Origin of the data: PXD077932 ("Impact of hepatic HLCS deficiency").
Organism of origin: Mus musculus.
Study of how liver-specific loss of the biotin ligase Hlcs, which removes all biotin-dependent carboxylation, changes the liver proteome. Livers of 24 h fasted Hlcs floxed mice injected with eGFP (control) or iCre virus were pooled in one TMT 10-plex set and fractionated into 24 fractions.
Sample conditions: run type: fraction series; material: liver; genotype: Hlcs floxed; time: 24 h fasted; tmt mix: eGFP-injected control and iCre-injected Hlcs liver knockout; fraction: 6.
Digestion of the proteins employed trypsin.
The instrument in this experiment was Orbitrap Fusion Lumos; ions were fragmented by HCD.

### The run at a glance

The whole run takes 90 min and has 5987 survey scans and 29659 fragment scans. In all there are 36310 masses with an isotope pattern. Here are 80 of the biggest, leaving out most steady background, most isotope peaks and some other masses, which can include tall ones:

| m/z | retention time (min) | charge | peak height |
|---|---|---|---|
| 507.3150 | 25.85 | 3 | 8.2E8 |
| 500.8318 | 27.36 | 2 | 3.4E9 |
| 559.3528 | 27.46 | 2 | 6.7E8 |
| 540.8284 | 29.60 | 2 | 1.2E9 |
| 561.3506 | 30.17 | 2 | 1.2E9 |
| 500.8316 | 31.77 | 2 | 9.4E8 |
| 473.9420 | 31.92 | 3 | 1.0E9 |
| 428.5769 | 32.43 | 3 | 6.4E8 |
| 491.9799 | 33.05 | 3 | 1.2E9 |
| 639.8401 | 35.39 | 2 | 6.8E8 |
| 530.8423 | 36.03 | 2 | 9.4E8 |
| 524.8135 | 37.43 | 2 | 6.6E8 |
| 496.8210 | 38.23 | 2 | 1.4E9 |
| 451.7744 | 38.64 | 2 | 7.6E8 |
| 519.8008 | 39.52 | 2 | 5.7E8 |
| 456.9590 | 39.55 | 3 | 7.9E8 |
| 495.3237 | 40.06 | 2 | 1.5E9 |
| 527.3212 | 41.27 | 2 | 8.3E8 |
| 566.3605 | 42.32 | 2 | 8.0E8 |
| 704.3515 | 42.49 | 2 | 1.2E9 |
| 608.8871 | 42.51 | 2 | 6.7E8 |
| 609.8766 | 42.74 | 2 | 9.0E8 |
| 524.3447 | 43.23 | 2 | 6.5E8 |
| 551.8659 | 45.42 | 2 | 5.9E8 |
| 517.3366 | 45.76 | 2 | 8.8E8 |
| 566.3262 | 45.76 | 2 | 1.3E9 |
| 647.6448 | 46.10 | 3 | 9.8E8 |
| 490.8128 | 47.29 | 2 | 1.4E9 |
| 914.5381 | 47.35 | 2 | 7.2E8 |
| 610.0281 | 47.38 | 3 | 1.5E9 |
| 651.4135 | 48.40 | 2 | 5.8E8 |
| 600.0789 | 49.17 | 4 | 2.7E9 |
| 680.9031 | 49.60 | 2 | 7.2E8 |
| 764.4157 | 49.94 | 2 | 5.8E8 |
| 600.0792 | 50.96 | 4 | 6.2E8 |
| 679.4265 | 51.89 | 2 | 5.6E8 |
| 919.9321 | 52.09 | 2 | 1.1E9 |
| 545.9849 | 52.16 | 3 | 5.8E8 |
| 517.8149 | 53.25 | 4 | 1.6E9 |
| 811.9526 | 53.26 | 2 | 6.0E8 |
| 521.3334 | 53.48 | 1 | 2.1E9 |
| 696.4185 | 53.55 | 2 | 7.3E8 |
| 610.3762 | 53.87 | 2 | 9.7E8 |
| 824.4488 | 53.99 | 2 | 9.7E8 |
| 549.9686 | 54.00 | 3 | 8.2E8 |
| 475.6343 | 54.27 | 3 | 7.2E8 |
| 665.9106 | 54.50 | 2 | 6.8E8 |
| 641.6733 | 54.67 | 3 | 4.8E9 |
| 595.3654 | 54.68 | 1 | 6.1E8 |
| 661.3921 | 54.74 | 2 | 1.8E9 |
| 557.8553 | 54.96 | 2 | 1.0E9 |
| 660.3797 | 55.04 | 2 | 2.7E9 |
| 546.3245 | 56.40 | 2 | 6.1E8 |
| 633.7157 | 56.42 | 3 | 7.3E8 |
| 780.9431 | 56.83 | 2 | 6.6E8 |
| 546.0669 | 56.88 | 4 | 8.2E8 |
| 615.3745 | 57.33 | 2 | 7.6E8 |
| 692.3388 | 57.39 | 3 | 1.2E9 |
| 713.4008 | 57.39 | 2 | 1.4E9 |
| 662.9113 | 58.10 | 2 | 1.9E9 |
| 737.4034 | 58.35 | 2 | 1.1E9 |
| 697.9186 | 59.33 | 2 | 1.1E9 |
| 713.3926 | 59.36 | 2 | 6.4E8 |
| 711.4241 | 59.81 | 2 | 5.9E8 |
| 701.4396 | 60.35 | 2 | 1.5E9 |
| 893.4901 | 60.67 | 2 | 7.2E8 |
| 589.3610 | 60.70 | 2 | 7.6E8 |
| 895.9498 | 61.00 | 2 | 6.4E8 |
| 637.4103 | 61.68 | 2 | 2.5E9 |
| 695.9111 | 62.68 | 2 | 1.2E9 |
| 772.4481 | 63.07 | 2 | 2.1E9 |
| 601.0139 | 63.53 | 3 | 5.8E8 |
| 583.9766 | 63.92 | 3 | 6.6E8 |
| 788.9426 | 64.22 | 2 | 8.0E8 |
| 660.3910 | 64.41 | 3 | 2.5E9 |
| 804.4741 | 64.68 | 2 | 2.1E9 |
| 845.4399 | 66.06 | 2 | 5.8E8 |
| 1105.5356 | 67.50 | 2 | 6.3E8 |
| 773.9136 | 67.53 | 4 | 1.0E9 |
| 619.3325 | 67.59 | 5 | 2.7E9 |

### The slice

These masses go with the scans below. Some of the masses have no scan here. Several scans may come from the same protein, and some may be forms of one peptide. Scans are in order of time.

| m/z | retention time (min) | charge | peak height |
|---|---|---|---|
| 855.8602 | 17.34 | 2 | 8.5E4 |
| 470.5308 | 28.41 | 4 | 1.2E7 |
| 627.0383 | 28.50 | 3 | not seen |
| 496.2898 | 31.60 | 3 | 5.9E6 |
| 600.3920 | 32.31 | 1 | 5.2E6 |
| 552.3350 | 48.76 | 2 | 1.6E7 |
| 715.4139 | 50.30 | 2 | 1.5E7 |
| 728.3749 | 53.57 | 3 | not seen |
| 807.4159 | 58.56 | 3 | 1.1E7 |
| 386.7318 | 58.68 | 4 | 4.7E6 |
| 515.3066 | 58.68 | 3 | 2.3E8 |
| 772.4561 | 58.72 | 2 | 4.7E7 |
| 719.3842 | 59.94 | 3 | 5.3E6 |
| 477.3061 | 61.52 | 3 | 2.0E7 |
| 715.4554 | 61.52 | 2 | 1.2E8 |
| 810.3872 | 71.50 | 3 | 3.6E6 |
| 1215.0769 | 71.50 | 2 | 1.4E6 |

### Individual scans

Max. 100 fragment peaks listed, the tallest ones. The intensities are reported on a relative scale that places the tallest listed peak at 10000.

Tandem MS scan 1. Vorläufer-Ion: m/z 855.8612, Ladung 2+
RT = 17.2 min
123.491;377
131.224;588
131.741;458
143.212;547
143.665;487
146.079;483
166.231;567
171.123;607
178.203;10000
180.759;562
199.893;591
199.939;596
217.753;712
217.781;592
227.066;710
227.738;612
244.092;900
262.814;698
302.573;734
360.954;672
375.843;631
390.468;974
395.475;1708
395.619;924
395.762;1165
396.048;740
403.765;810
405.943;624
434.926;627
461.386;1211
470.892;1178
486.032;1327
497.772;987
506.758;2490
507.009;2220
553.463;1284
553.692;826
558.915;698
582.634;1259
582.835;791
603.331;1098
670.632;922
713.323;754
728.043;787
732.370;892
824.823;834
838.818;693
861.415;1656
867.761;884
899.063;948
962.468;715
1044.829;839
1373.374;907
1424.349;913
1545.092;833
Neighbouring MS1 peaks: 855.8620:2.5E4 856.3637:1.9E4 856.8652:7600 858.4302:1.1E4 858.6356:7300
Best hit: [TMT6plex]-NTGTEETNEEDEN, 0.75 / none of these, 0.25
From: Guanylate cyclase soluble subunit beta-1 (Gucy1b1, O54865), if the peptide is right
Fragment assignments:
861.415 → b6
603.331 → b4
244.092 → y2-H2O
732.370 → b5
962.468 → b7

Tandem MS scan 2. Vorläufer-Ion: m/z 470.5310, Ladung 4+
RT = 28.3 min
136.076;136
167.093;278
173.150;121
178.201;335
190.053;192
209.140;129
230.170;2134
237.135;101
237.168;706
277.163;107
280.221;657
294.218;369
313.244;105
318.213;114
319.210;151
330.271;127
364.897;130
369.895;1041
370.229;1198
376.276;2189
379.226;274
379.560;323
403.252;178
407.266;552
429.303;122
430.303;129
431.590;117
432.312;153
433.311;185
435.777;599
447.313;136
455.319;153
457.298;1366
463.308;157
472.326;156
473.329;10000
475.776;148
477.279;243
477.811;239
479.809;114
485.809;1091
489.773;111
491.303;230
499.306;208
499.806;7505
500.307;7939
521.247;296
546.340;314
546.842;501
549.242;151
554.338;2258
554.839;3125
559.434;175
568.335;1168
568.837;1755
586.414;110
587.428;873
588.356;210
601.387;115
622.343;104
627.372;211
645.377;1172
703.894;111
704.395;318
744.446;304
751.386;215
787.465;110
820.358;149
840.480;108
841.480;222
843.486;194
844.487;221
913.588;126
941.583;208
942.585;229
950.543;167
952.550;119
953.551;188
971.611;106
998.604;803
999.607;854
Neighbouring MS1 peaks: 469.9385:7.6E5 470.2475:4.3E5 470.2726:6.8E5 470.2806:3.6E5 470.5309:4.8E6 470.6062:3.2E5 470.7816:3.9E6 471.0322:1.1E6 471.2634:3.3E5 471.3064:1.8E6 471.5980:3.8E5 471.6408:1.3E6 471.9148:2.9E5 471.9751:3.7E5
Best hit: [TMT6plex]-K[TMT6plex]PEGAGHVGDPK[TMT6plex], 0.99
From: RIKEN cDNA 2200002D01 gene (2200002D01Rik, Q9D809)
Fragment assignments:
473.329 → y2
500.307 → b6^2+ M+1
499.806 → b6^2+
376.276 → y1
230.170 → cleaved tag
645.377 → y4
568.335 → b7^2+
587.428 → b1
999.607 → b6 M+1
998.604 → b6
237.168 → y2^2+
435.777 → b4^2+
407.266 → b3^2+
294.218 → b1^2+
379.560 → b7^3+ M+1
744.446 → y5
379.226 → b7^3+
942.585 → b5 M+1
627.372 → y4-H2O
588.356 → y3
941.583 → b5
559.434 → a1
455.319 → y2-H2O
549.242 → PEGAGH internal
209.140 → HV-CO internal
913.588 → a5
703.894 → b10^2+
237.135 → HV internal

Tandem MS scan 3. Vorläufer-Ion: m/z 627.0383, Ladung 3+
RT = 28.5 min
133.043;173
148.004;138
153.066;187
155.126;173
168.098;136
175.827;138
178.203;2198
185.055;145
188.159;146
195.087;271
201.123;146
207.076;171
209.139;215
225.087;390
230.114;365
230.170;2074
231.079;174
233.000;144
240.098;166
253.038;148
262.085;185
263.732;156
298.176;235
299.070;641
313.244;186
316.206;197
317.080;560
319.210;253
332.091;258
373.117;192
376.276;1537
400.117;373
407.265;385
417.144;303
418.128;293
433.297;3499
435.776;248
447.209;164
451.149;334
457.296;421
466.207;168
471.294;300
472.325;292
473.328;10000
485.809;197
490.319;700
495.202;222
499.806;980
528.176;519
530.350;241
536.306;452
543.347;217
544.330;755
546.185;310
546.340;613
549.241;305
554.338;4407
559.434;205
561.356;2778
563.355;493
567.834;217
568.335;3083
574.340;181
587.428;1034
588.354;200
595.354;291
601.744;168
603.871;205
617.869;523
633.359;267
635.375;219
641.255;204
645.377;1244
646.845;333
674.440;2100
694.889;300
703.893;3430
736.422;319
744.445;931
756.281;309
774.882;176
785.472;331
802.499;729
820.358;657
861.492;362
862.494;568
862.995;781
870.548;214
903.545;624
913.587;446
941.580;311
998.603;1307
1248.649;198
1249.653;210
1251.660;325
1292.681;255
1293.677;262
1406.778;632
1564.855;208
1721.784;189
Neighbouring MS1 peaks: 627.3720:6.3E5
The same neutral mass as scan 2, at another charge and at about the same time. Recurring here: scan 2's b6^2+, b7^2+, b10^2+, y1, y2, y3, y4 and y5.
Best hit: [TMT6plex]-K[TMT6plex]PEGAGHVGDPK[TMT6plex], 0.99
From: RIKEN cDNA 2200002D01 gene (2200002D01Rik, Q9D809)
Fragment assignments:
473.328 → y2
703.893 → b10^2+
568.335 → b7^2+
230.170 → cleaved tag
376.276 → y1
998.603 → b6
645.377 → y4
587.428 → b1
499.806 → b6^2+
744.445 → y5
1406.778 → b10
617.869 → b8^2+
913.587 → a5
407.265 → b3^2+
646.845 → y11^2+
941.580 → b5
549.241 → PEGAGH internal
471.294 → b5^2+
694.889 → b10-H2O^2+
195.087 → GH internal
1293.677 → y11 M+1
1292.681 → y11
435.776 → b4^2+
870.548 → b4
559.434 → a1
588.354 → y3

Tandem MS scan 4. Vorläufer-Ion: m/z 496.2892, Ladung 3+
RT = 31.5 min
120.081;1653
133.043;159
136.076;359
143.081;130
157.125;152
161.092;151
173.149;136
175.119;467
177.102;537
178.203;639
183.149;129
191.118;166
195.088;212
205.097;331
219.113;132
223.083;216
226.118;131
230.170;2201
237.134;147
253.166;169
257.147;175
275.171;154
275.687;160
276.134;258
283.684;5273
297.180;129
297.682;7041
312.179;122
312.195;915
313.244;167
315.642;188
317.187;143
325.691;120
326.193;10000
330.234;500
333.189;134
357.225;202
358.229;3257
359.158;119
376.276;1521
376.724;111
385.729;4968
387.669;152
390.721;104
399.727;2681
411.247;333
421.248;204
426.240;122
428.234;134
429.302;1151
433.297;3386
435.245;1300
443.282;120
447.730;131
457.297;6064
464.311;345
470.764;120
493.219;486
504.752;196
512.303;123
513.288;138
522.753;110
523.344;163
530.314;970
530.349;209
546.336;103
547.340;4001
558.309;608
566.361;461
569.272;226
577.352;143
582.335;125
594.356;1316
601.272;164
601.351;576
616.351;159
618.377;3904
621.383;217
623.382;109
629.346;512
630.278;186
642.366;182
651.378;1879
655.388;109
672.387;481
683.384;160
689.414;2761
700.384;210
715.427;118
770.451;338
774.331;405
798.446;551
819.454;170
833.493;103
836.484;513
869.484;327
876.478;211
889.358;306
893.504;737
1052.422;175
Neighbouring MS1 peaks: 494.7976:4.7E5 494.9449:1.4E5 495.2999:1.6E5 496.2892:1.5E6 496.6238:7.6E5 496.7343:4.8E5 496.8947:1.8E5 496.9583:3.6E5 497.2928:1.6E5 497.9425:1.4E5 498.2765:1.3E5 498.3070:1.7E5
Best hit: [TMT6plex]-QVHGFAANGK[TMT6plex], 0.99
From: Iodotyrosine deiodinase 1 (Iyd, Q9DCX8)
Fragment assignments:
326.193 → b4^2+
297.682 → b3^2+
457.297 → b2
547.340 → y3
618.377 → y4
433.297 → y2
358.229 → b1
689.414 → y5
399.727 → b5^2+
230.170 → cleaved tag
651.378 → b4
120.081 → F immonium
376.276 → y1
594.356 → b3
435.245 → b6^2+
429.302 → a2
530.314 → y3-NH3
893.504 → y7
601.351 → y4-NH3
798.446 → b5
177.102 → GF-CO internal
836.484 → y6
330.234 → a1
672.387 → y5-NH3
566.361 → a3
770.451 → a5
205.097 → GF internal
869.484 → b6
276.134 → GFA internal
195.088 → HG internal
876.478 → y7-NH3
819.454 → y6-NH3
191.118 → FA-CO internal
237.134 → VH internal
317.187 → b4-H2O^2+
219.113 → FA internal
143.081 → AA internal
426.240 → b6-H2O^2+
470.764 → b7^2+
623.382 → a4
390.721 → b5-H2O^2+

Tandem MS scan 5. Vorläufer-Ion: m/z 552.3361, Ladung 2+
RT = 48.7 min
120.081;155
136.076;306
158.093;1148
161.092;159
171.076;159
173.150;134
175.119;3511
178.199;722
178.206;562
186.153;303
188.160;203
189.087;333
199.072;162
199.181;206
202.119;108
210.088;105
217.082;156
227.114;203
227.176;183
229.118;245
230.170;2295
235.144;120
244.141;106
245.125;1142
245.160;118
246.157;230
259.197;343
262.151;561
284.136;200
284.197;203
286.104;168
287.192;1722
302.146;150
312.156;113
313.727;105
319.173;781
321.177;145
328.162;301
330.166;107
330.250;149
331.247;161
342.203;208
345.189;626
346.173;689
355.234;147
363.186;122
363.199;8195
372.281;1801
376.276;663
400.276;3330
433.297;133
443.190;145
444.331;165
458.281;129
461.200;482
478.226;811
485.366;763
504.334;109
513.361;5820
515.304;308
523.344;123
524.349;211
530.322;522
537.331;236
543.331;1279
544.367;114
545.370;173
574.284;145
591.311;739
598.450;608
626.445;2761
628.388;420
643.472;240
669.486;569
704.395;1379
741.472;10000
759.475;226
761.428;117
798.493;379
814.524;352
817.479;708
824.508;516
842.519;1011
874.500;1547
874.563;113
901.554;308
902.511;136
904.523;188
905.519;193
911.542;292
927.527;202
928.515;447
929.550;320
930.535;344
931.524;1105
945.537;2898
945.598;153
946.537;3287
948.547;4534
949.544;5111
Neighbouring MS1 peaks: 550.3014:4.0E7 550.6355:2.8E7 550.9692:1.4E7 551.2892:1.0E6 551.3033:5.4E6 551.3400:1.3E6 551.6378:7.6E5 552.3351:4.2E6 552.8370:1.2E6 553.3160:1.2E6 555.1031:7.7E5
Best hit: [TMT6plex]-GILIDTSR, 0.99
From: Beta-hexosaminidase subunit beta (Hexb, P20060)
Fragment assignments:
741.472 → b5
363.199 → y3
513.361 → b3
175.119 → y1
400.276 → b2
626.445 → b4
230.170 → cleaved tag
372.281 → a2
287.192 → b1
704.395 → y6
543.331 → precursor-H2O^2+
158.093 → y1-NH3
245.125 → y2-NH3
842.519 → b6
478.226 → y4
485.366 → a3
591.311 → y5
817.479 → y7
346.173 → y3-NH3
345.189 → y3-H2O
598.450 → a4
262.151 → y2
824.508 → b6-H2O
461.200 → y4-NH3
814.524 → a6
259.197 → a1
189.087 → TS internal
929.550 → b7
901.554 → a7
911.542 → b7-H2O
229.118 → ID internal
342.203 → LID internal
199.181 → IL-CO internal
227.176 → IL internal
199.072 → DT-H2O internal
161.092 → TS-CO internal
171.076 → TS-H2O internal
217.082 → DT internal
574.284 → y5-NH3
312.156 → IDT-H2O internal
330.166 → IDT internal
244.141 → y2-H2O

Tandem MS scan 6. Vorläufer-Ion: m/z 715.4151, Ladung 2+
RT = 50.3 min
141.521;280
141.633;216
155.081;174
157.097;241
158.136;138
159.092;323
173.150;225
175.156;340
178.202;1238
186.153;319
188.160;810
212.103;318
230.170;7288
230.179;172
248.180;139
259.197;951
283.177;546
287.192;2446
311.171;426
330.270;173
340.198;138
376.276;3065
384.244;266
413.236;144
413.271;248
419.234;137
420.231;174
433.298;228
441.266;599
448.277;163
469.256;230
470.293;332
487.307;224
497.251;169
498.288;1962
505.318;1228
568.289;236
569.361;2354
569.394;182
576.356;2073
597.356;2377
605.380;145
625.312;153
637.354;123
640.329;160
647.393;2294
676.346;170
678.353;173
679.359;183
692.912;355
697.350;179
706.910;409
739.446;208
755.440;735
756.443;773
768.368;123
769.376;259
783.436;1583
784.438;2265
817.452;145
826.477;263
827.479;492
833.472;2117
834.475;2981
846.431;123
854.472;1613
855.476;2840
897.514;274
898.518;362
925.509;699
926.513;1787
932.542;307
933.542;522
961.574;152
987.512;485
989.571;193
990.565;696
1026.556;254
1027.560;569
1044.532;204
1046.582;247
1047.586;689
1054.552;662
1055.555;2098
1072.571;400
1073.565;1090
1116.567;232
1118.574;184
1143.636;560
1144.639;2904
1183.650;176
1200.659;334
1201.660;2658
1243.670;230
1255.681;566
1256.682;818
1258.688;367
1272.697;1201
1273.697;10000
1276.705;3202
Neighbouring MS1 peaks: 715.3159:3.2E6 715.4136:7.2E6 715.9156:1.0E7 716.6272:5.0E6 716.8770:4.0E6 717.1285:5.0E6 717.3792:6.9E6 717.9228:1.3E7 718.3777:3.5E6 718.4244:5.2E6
Best hit: [TMT6plex]-GPGGVWAAEK[TMT6plex], 0.99
From: Serum amyloid A-1 protein (Saa1, P05366) (or a close relative)
Fragment assignments:
230.170 → cleaved tag
376.276 → y1
287.192 → b1
597.356 → b5
569.361 → a5
647.393 → y4
833.472 → y5
576.356 → y3
498.288 → b4
854.472 → b7
783.436 → b6
505.318 → y2
259.197 → a1
755.440 → a6
925.509 → b8
1054.552 → b9
441.266 → b3
1143.636 → y9
311.171 → PGGV internal
470.293 → a4
159.092 → W immonium
212.103 → PGG internal
932.542 → y6
897.514 → a8
384.244 → b2
826.477 → a7
1026.556 → a9
413.271 → a3
1046.582 → y8
568.289 → PGGVWA internal
487.307 → y2-H2O
989.571 → y7
497.251 → PGGVW internal

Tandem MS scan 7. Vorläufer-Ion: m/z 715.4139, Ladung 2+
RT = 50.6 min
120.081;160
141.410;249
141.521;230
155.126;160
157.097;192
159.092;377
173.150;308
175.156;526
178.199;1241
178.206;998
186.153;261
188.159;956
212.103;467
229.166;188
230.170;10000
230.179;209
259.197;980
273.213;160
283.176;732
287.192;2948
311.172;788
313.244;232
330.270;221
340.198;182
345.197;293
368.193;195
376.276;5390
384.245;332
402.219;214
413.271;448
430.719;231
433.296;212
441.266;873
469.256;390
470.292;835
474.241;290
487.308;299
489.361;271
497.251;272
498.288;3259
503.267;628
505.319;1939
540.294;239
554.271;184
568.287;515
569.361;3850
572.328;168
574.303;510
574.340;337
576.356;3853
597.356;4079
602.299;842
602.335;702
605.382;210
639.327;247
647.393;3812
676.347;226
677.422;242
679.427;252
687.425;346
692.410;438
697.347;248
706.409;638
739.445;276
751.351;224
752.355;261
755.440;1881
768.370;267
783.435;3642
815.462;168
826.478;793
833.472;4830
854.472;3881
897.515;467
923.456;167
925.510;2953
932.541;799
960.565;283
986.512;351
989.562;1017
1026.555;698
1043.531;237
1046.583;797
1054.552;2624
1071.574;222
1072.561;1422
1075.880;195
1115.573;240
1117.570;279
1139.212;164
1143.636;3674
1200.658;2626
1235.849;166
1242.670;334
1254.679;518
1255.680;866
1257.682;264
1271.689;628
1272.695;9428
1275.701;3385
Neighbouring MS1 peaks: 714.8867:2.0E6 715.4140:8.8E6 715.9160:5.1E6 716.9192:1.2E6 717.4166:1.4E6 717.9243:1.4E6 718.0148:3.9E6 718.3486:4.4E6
Same precursor as scan 6 and at about the same time. The peaks in common include scan 6's y2, y3, y4, y5, y6, y7, y8 and y9.
Best hit: [TMT6plex]-GPGGVWAAEK[TMT6plex], 0.99
From: Serum amyloid A-1 protein (Saa1, P05366) (or a close relative)
Fragment assignments:
230.170 → cleaved tag
376.276 → y1
833.472 → y5
597.356 → b5
854.472 → b7
576.356 → y3
569.361 → a5
647.393 → y4
1143.636 → y9
783.435 → b6
498.288 → b4
925.510 → b8
287.192 → b1
1054.552 → b9
505.319 → y2
755.440 → a6
989.562 → y7
259.197 → a1
441.266 → b3
470.292 → a4
932.541 → y6
1046.583 → y8
826.478 → a7
311.172 → PGGV internal
1026.555 → a9
706.409 → precursor-H2O^2+
568.287 → PGGVWA internal
897.515 → a8
212.103 → PGG internal
413.271 → a3
159.092 → W immonium
384.245 → b2
487.308 → y2-H2O
497.251 → PGGVW internal
157.097 → GV internal
815.462 → y5-H2O

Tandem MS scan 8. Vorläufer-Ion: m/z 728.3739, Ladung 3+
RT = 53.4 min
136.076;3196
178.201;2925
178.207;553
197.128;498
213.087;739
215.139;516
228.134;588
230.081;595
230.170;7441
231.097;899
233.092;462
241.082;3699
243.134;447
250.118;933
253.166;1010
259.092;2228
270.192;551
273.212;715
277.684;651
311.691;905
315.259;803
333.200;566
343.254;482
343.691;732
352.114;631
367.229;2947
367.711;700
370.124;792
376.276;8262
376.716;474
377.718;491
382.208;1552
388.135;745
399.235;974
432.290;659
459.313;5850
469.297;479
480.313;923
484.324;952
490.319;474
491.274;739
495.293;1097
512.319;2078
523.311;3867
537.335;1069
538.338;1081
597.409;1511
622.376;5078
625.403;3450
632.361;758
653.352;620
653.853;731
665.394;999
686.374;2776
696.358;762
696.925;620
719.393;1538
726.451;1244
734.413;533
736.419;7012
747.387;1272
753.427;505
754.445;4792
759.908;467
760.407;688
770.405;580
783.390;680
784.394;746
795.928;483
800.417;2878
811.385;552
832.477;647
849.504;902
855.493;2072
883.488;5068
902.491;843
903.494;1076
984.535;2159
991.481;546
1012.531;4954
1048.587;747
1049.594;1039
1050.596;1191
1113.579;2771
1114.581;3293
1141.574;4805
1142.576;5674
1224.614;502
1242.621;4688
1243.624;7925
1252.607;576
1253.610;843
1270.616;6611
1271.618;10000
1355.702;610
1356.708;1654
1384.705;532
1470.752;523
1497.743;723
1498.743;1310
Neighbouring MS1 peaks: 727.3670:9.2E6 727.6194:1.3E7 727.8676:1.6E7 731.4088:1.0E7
Best hit: IREIIEEEEEINYM[Oxidation]K[TMT6plex], 0.99
From: Iodotyrosine deiodinase 1 (Iyd, Q9DCX8)
Fragment assignments:
1271.618 → b10 M+1
376.276 → y1
230.170 → cleaved tag
736.419 → y4-CH4SO
1270.616 → b10
459.313 → y2-CH4SO
1142.576 → b9 M+1
622.376 → y3-CH4SO
883.488 → b7
1012.531 → b8
1141.574 → b9
754.445 → b6
1242.621 → a10
523.311 → y2
625.403 → b5
1114.581 → a9 M+1
136.076 → Y immonium
800.417 → y4
686.374 → y3
1113.579 → a9
984.535 → a8
512.319 → b4
855.493 → a7
382.208 → b3-NH3
597.409 → a5
1498.743 → b12 M+1
726.451 → a6
495.293 → b4-NH3
253.166 → b2-NH3
399.235 → b3
484.324 → a4
311.691 → y3-CH4SO^2+
849.504 → y5-CH4SO
1253.610 → b10-H2O M+1
370.124 → EEE-H2O internal
388.135 → EEE internal
343.691 → y3^2+
1497.743 → b12
783.390 → y4-NH3
1252.607 → b10-H2O
270.192 → b2

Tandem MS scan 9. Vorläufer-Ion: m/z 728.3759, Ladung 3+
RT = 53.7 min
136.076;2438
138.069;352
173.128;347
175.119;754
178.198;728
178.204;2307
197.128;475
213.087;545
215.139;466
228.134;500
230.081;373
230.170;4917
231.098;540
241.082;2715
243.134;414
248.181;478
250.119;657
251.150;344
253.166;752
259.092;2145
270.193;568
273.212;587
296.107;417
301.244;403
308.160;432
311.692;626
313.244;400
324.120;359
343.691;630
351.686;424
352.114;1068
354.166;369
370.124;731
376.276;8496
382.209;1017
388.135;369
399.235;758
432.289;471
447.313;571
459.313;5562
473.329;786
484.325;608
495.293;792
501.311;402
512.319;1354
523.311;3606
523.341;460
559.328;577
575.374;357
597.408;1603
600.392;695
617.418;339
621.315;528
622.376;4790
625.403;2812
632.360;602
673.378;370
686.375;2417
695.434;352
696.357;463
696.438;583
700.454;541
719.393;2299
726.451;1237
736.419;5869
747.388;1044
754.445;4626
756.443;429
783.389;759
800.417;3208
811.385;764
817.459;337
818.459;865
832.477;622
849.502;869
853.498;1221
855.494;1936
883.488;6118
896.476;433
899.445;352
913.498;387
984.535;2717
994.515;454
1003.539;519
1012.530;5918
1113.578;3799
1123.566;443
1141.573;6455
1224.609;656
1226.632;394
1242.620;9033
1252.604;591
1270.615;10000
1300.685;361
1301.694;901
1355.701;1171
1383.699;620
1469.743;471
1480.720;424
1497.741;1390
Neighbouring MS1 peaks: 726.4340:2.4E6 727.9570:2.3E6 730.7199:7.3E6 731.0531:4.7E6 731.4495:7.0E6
Same precursor as scan 8 and at about the same time. The peaks in common include that scan's b9, b10, b12, y1, y2, y3, y3^2+ and y4.
Best hit: IREIIEEEEEINYM[Oxidation]K[TMT6plex], 0.99
From: Iodotyrosine deiodinase 1 (Iyd, Q9DCX8)
Fragment assignments:
1270.615 → b10
1242.620 → a10
376.276 → y1
1141.573 → b9
883.488 → b7
1012.530 → b8
736.419 → y4-CH4SO
459.313 → y2-CH4SO
230.170 → cleaved tag
622.376 → y3-CH4SO
754.445 → b6
1113.578 → a9
523.311 → y2
800.417 → y4
625.403 → b5
984.535 → a8
241.082 → EE-H2O internal
136.076 → Y immonium
686.375 → y3
259.092 → EE internal
855.494 → a7
597.408 → a5
1497.741 → b12
512.319 → b4
726.451 → a6
1355.701 → a11
382.209 → b3-NH3
849.502 → y5-CH4SO
495.293 → b4-NH3
783.389 → y4-NH3
399.235 → b3
253.166 → b2-NH3
370.124 → EEE-H2O internal
343.691 → y3^2+
311.692 → y3-CH4SO^2+
1383.699 → b11
484.325 → a4
1252.604 → b10-H2O
270.193 → b2
231.098 → EE-CO internal
228.134 → IN internal
1469.743 → a12
215.139 → EI-CO internal
994.515 → b8-H2O
1123.566 → b9-H2O
896.476 → y5-NH3
1480.720 → b12-NH3
243.134 → EI internal
913.498 → y5
388.135 → EEE internal

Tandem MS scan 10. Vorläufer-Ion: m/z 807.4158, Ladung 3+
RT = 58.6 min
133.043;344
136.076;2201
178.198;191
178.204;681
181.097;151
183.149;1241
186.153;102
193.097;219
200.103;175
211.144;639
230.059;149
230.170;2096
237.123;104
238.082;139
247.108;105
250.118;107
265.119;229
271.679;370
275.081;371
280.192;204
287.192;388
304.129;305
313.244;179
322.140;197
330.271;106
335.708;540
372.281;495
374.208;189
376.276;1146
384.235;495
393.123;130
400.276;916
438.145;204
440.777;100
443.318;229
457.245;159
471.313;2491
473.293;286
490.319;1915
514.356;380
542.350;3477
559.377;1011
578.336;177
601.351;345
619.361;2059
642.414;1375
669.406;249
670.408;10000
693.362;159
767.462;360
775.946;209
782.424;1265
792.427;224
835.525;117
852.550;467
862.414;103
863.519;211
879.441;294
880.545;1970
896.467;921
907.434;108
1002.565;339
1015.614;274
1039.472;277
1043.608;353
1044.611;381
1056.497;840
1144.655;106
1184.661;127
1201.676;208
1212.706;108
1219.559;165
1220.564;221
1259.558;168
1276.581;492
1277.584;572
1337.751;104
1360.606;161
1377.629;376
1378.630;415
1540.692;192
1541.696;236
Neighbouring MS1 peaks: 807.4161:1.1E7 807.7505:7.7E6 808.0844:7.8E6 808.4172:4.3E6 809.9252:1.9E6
Best hit: [TMT6plex]-GIAAQPLYTGYC[Carbamidomethyl]NYENK[TMT6plex], 0.99
From: Beta-hexosaminidase subunit beta (Hexb, P20060)
Fragment assignments:
670.408 → b5
542.350 → b4
471.313 → b3
136.076 → Y immonium
230.170 → cleaved tag
619.361 → y3
880.545 → b7
490.319 → y2
642.414 → a5
782.424 → y4
183.149 → PL-CO internal
376.276 → y1
896.467 → y5
400.276 → b2
1056.497 → y6
211.144 → PL internal
1277.584 → y8 M+1
372.281 → a2
1276.581 → y8
852.550 → a7
1378.630 → y9 M+1
287.192 → b1
1044.611 → b8 M+1
514.356 → a4
1377.629 → y9
275.081 → C[Carbamidomethyl]N internal
767.462 → b6
1043.608 → b8
601.351 → y3-H2O
133.043 → C(cam) immonium
304.129 → YTG-H2O internal
879.441 → y5-NH3
473.293 → y2-NH3
1039.472 → y6-NH3
1015.614 → a8
1541.696 → y10 M+1
265.119 → YT internal
443.318 → a3
1220.564 → y7 M+1
863.519 → b7-NH3
1201.676 → b10
438.145 → YC[Carbamidomethyl]N internal
322.140 → YTG internal
1540.692 → y10
374.208 → PLY internal
200.103 → AQ internal
1259.558 → y8-NH3
1219.559 → y7
1360.606 → y9-NH3
1184.661 → b10-NH3
1144.655 → b9
247.108 → YT-H2O internal
237.123 → YT-CO internal

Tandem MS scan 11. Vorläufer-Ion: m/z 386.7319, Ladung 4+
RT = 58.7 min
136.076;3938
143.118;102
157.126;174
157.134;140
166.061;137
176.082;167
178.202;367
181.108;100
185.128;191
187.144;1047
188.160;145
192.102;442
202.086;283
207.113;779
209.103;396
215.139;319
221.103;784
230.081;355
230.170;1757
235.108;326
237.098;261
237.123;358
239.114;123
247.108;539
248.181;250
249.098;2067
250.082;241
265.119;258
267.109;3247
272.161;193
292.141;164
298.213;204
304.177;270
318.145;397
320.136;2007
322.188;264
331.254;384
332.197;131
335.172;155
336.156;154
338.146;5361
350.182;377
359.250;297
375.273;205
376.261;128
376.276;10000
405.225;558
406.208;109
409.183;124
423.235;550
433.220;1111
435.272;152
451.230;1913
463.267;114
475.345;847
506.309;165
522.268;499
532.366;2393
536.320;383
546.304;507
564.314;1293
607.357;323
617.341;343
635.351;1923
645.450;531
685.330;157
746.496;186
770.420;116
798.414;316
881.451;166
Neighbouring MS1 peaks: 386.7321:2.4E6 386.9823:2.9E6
Best hit: EHALLAYTLGVK[TMT6plex], 0.99
From: Elongation factor 1-alpha 1 (Eef1a1, P10126) (or a close relative)
Fragment assignments:
376.276 → y1
338.146 → b3
136.076 → Y immonium
267.109 → b2
532.366 → y3
249.098 → b2-H2O
320.136 → b3-H2O
635.351 → b6
451.230 → b4
230.170 → cleaved tag
564.314 → b5
433.220 → b4-H2O
187.144 → TL-CO internal
475.345 → y2
207.113 → AY-CO internal
423.235 → a4
247.108 → YT-H2O internal
645.450 → y4
546.304 → b5-H2O
318.145 → AYT-H2O internal
209.103 → HA internal
536.320 → a5
237.123 → YT-CO internal
617.341 → b6-H2O
235.108 → AY internal
607.357 → a6
215.139 → TL internal
798.414 → b7
359.250 → y1-NH3
322.188 → HAL internal
265.119 → YT internal
298.213 → ALL internal
272.161 → TLG internal
185.128 → AL internal
746.496 → y5
881.451 → b8-H2O
336.156 → AYT internal
435.272 → HALL internal
157.134 → AL-CO internal
239.114 → a2
770.420 → a7
181.108 → HA-CO internal

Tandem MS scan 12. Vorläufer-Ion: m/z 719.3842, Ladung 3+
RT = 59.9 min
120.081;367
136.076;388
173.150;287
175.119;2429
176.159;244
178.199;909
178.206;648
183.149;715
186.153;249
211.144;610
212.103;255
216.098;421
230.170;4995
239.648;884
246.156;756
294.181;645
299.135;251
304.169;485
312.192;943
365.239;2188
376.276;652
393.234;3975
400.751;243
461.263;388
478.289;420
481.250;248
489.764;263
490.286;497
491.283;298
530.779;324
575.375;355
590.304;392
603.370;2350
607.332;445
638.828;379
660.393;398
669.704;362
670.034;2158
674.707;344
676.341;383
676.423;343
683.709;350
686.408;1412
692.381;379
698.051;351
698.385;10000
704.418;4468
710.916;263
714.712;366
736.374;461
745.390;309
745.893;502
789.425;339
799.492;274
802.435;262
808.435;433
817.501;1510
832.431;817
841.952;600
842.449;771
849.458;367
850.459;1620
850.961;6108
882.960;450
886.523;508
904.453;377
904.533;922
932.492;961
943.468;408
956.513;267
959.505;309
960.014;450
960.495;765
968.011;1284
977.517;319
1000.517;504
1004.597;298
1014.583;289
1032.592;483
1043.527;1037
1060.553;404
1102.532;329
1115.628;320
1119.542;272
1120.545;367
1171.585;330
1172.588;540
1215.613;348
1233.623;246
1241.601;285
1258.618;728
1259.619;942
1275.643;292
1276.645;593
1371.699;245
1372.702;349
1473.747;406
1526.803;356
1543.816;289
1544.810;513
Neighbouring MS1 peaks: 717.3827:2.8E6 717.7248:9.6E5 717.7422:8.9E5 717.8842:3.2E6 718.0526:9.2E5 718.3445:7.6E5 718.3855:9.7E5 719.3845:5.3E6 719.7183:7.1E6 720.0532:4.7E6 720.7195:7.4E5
Best hit: [TMT6plex]-YPLTISQM[Oxidation]QIEEFRR, 0.99
From: Carbonic anhydrase-related protein (Ca8, P28651)
Fragment assignments:
230.170 → cleaved tag
704.418 → b4
393.234 → b1
175.119 → y1
603.370 → b3
365.239 → a1
817.501 → b5
686.408 → b4-H2O
312.192 → PLT internal
904.533 → b6
239.648 → y3^2+
832.431 → y6-NH3
960.495 → y7-NH3
294.181 → PLT-H2O internal
886.523 → b6-H2O
490.286 → b2
304.169 → y4^2+
1032.592 → b7
736.374 → y5
607.332 → y4
478.289 → y3
1060.553 → y8-CH4SO
590.304 → y4-NH3
136.076 → Y immonium
461.263 → y3-NH3
120.081 → F immonium
849.458 → y6
575.375 → a3
698.051 → precursor-CH4SO^3+
676.423 → a4
1115.628 → b8-CH4SO
977.517 → y7
959.505 → y7-H2O
1004.597 → a7
1275.643 → y10-CH4SO
1014.583 → b7-H2O
799.492 → b5-H2O

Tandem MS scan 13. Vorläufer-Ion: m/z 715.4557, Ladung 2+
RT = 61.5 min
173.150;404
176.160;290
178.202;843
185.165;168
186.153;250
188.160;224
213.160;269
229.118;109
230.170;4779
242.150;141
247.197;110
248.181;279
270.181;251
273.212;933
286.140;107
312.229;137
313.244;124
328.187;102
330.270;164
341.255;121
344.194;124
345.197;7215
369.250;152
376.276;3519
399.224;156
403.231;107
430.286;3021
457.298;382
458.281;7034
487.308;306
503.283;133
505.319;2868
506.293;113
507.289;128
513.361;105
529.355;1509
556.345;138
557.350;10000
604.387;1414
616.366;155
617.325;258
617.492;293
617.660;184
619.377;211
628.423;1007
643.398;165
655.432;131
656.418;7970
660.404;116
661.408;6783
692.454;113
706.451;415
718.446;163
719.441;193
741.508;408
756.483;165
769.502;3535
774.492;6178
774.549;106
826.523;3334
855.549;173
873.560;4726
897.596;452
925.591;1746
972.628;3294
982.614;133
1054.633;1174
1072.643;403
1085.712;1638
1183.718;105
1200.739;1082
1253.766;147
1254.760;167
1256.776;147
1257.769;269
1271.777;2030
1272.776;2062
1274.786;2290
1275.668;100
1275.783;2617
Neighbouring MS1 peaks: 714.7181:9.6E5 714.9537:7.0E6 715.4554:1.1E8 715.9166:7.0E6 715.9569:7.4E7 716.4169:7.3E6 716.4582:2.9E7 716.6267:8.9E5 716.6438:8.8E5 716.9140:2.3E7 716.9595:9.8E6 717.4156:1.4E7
Best hit: [TMT6plex]-DIVVLGVEK[TMT6plex], 0.99
From: Proteasome subunit alpha type-7 (Psma7, Q9Z2U0)
Fragment assignments:
557.350 → b3
656.418 → b4
345.197 → b1
458.281 → b2
661.408 → y4
774.492 → y5
230.170 → cleaved tag
873.560 → y6
769.502 → b5
376.276 → y1
826.523 → b6
972.628 → y7
430.286 → a2
505.319 → y2
925.591 → b7
1085.712 → y8
529.355 → a3
604.387 → y3
1054.633 → b8
628.423 → a4
897.596 → a7
706.451 → precursor-H2O^2+
741.508 → a5
487.308 → y2-H2O
213.160 → IV internal
270.181 → VLG internal
855.549 → y6-H2O
185.165 → IV-CO internal
643.398 → y4-H2O
756.483 → y5-H2O
399.224 → LGVE internal
369.250 → VVLG internal
312.229 → IVV internal
229.118 → VE internal
286.140 → GVE internal

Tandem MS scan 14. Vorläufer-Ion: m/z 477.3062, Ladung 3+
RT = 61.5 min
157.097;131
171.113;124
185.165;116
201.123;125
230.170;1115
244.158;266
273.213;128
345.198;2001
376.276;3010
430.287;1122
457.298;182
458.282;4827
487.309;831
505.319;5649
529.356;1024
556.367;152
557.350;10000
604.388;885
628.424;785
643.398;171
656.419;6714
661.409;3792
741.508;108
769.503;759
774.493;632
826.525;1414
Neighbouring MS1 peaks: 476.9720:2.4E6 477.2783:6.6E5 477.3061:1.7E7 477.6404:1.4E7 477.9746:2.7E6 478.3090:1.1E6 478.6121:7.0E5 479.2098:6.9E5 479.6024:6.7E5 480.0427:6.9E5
Same neutral mass as scan 13, at another charge and at about the same time. Recurring here: scan 13's b4, b5, b6, y1, y2, y3, y4 and y5.
Best hit: [TMT6plex]-DIVVLGVEK[TMT6plex], 0.99
From: Proteasome subunit alpha type-7 (Psma7, Q9Z2U0)
Fragment assignments:
557.350 → b3
656.419 → b4
505.319 → y2
458.282 → b2
661.409 → y4
376.276 → y1
345.198 → b1
826.525 → b6
430.287 → a2
230.170 → cleaved tag
529.356 → a3
604.388 → y3
487.309 → y2-H2O
628.424 → a4
769.503 → b5
774.493 → y5
244.158 → y2-H2O^2+
643.398 → y4-H2O
157.097 → GV internal
171.113 → LG internal
741.508 → a5

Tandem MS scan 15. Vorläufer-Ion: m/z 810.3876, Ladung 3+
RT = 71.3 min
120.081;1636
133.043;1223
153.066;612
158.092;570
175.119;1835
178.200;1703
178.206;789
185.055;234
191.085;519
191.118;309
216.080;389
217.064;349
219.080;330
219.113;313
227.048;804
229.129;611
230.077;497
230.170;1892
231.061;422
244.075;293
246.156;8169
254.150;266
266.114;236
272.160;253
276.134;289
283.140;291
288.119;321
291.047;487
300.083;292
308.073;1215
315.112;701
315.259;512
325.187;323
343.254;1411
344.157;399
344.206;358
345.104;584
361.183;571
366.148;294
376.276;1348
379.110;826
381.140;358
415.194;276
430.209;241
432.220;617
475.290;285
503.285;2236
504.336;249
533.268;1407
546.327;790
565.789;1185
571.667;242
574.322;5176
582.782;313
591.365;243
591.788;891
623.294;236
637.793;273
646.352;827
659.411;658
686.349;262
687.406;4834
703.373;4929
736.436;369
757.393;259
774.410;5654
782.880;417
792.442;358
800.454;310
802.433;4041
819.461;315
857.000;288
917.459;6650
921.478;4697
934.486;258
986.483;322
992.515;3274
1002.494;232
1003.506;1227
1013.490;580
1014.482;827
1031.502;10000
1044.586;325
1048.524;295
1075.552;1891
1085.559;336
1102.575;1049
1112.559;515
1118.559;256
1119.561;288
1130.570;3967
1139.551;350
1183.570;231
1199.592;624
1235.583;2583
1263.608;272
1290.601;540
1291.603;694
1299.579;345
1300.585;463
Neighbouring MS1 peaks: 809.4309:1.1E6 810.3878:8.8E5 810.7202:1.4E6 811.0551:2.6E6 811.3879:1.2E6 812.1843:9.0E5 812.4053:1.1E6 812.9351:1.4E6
Best hit: [TMT6plex]-IC[Carbamidomethyl]ALDDNVC[Carbamidomethyl]M[Oxidation]AFAGLTADAR, 0.99
From: Proteasome subunit alpha type-7 (Psma7, Q9Z2U0)
Fragment assignments:
1031.502 → b7
246.156 → y2
917.459 → b6
774.410 → y8
574.322 → b3
703.373 → y7
687.406 → b4
921.478 → y9
802.433 → b5
1130.570 → b8
992.515 → y10
1235.583 → y12-CH4SO
503.285 → b2
230.170 → cleaved tag
1075.552 → y11-CH4SO
175.119 → y1
120.081 → F immonium
343.254 → b1
533.268 → y5
1003.506 → a7
133.043 → C(cam) immonium
308.073 → C[Carbamidomethyl]M[Oxidation] internal
1102.575 → a8
646.352 → y6
1014.482 → b7-NH3
379.110 → C[Carbamidomethyl]M[Oxidation]A internal
546.327 → a3
1291.603 → b9 M+1
659.411 → a4
432.220 → y4
229.129 → y2-NH3
345.104 → DDN internal
1013.490 → b7-H2O
361.183 → y3
158.092 → y1-NH3
1290.601 → b9
191.085 → M[Oxidation]A-CO internal
1112.559 → b8-H2O
315.259 → a1
230.077 → DN internal
1300.585 → y12 M+1
231.061 → DD internal
344.157 → y3-NH3
1139.551 → y11
1299.579 → y12
219.080 → M[Oxidation]A internal
288.119 → TAD internal
219.113 → AF internal
191.118 → AF-CO internal
366.148 → M[Oxidation]AF internal
276.134 → FAG internal
475.290 → a2
415.194 → y4-NH3
254.150 → GLT-H2O internal
686.349 → y7-NH3
272.160 → GLT internal

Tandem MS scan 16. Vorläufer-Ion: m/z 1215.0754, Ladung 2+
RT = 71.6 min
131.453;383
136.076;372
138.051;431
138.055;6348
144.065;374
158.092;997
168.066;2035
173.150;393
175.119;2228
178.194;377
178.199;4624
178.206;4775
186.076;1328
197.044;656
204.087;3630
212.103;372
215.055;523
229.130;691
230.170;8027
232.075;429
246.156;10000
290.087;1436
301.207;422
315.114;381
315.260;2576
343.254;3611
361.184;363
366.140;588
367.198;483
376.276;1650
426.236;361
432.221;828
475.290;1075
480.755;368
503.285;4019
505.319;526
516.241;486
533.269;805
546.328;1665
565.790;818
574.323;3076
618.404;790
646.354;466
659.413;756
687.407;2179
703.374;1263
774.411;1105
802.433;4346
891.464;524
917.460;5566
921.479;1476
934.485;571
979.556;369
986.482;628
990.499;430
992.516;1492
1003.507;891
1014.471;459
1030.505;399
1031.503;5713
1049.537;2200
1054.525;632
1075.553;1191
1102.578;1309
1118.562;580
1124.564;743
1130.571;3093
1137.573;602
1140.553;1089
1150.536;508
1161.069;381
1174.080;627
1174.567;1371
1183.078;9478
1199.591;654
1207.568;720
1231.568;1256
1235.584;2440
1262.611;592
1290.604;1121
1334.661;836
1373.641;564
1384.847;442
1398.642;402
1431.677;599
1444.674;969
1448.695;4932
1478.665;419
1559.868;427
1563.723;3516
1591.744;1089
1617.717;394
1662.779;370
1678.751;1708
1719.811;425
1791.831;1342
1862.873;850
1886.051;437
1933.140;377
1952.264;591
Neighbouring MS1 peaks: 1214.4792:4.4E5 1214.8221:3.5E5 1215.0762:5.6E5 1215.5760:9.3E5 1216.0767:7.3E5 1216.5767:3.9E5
Same neutral mass as scan 15, at another charge and at about the same time. Recurring here: scan 15's y3, y4, y5, y6, y7, y8, y9 and y10.
Best hit: [TMT6plex]-IC[Carbamidomethyl]ALDDNVC[Carbamidomethyl]M[Oxidation]AFAGLTADAR, 0.99
From: Proteasome subunit alpha type-7 (Psma7, Q9Z2U0)
Fragment assignments:
246.156 → y2
1183.078 → precursor-CH4SO^2+
230.170 → cleaved tag
1031.503 → b7
917.460 → b6
1448.695 → y14-CH4SO
802.433 → b5
503.285 → b2
343.254 → b1
1563.723 → y15-CH4SO
1130.571 → b8
574.323 → b3
315.260 → a1
1235.584 → y12-CH4SO
175.119 → y1
687.407 → b4
1678.751 → y16-CH4SO
546.328 → a3
992.516 → y10
921.479 → y9
1791.831 → y17-CH4SO
1102.578 → a8
703.374 → y7
1075.553 → y11-CH4SO
1290.604 → b9
774.411 → y8
1591.744 → b12-CH4SO
475.290 → a2
158.092 → y1-NH3
1444.674 → b11-CH4SO
1003.507 → a7
1862.873 → y18-CH4SO
1334.661 → y13-CH4SO
432.221 → y4
533.269 → y5
659.413 → a4
229.130 → y2-NH3
1262.611 → a9
1373.641 → b10-CH4SO
516.241 → y5-NH3
646.354 → y6
1014.471 → b7-NH3
1719.811 → b14-CH4SO
1398.642 → y13
1662.779 → b13-CH4SO
361.184 → y3

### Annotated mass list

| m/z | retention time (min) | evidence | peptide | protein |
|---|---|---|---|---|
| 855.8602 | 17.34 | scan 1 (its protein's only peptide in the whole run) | [TMT6plex]-NTGTEETNEEDEN (uncertain) | Gucy1b1, if the peptide is right (rests on one peptide) |
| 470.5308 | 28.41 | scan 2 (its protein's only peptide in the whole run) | [TMT6plex]-K[TMT6plex]PEGAGHVGDPK[TMT6plex] | RIKEN cDNA 2200002D01 gene (Q9D809) (rests on one peptide) |
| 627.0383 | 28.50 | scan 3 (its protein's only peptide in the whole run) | [TMT6plex]-K[TMT6plex]PEGAGHVGDPK[TMT6plex] | RIKEN cDNA 2200002D01 gene (Q9D809) (rests on one peptide) |
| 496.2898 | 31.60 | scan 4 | [TMT6plex]-QVHGFAANGK[TMT6plex] | Iyd |
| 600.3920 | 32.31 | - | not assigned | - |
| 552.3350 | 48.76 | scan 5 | [TMT6plex]-GILIDTSR | Hexb |
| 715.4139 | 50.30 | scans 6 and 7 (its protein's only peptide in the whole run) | [TMT6plex]-GPGGVWAAEK[TMT6plex] | Saa1 (or a close relative) (rests on one peptide) |
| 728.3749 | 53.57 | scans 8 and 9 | IREIIEEEEEINYM[Oxidation]K[TMT6plex] | Iyd |
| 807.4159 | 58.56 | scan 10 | [TMT6plex]-GIAAQPLYTGYC[Carbamidomethyl]NYENK[TMT6plex] | Hexb |
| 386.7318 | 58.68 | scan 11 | EHALLAYTLGVK[TMT6plex] | Eef1a1 (or a close relative) |
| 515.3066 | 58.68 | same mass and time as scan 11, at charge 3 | EHALLAYTLGVK[TMT6plex] | Eef1a1 (or a close relative) |
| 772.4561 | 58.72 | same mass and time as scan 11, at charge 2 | EHALLAYTLGVK[TMT6plex] | Eef1a1 (or a close relative) |
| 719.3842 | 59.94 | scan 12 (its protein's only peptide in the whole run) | [TMT6plex]-YPLTISQM[Oxidation]QIEEFRR | Ca8 (rests on one peptide) |
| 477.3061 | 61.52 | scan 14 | [TMT6plex]-DIVVLGVEK[TMT6plex] | Psma7 |
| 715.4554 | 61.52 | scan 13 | [TMT6plex]-DIVVLGVEK[TMT6plex] | Psma7 |
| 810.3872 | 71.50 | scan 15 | [TMT6plex]-IC[Carbamidomethyl]ALDDNVC[Carbamidomethyl]M[Oxidation]AFAGLTADAR | Psma7 |
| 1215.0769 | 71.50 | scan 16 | [TMT6plex]-IC[Carbamidomethyl]ALDDNVC[Carbamidomethyl]M[Oxidation]AFAGLTADAR | Psma7 |

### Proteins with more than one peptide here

- Scans 4, 8 and 9: 2 peptides of Iodotyrosine deiodinase 1 (Iyd, Q9DCX8). These scans cover residues 145-159 and 193-202 of its 285 residues.
- Scans 5 and 10: 2 peptides of Beta-hexosaminidase subunit beta (Hexb, P20060). These scans cover residues 183-190 and 519-535 of its 536 residues.
- Scans 13, 14, 15 and 16: 2 peptides of Proteasome subunit alpha type-7 (Psma7, Q9Z2U0). These scans cover residues 39-47 and 62-81 of its 248 residues.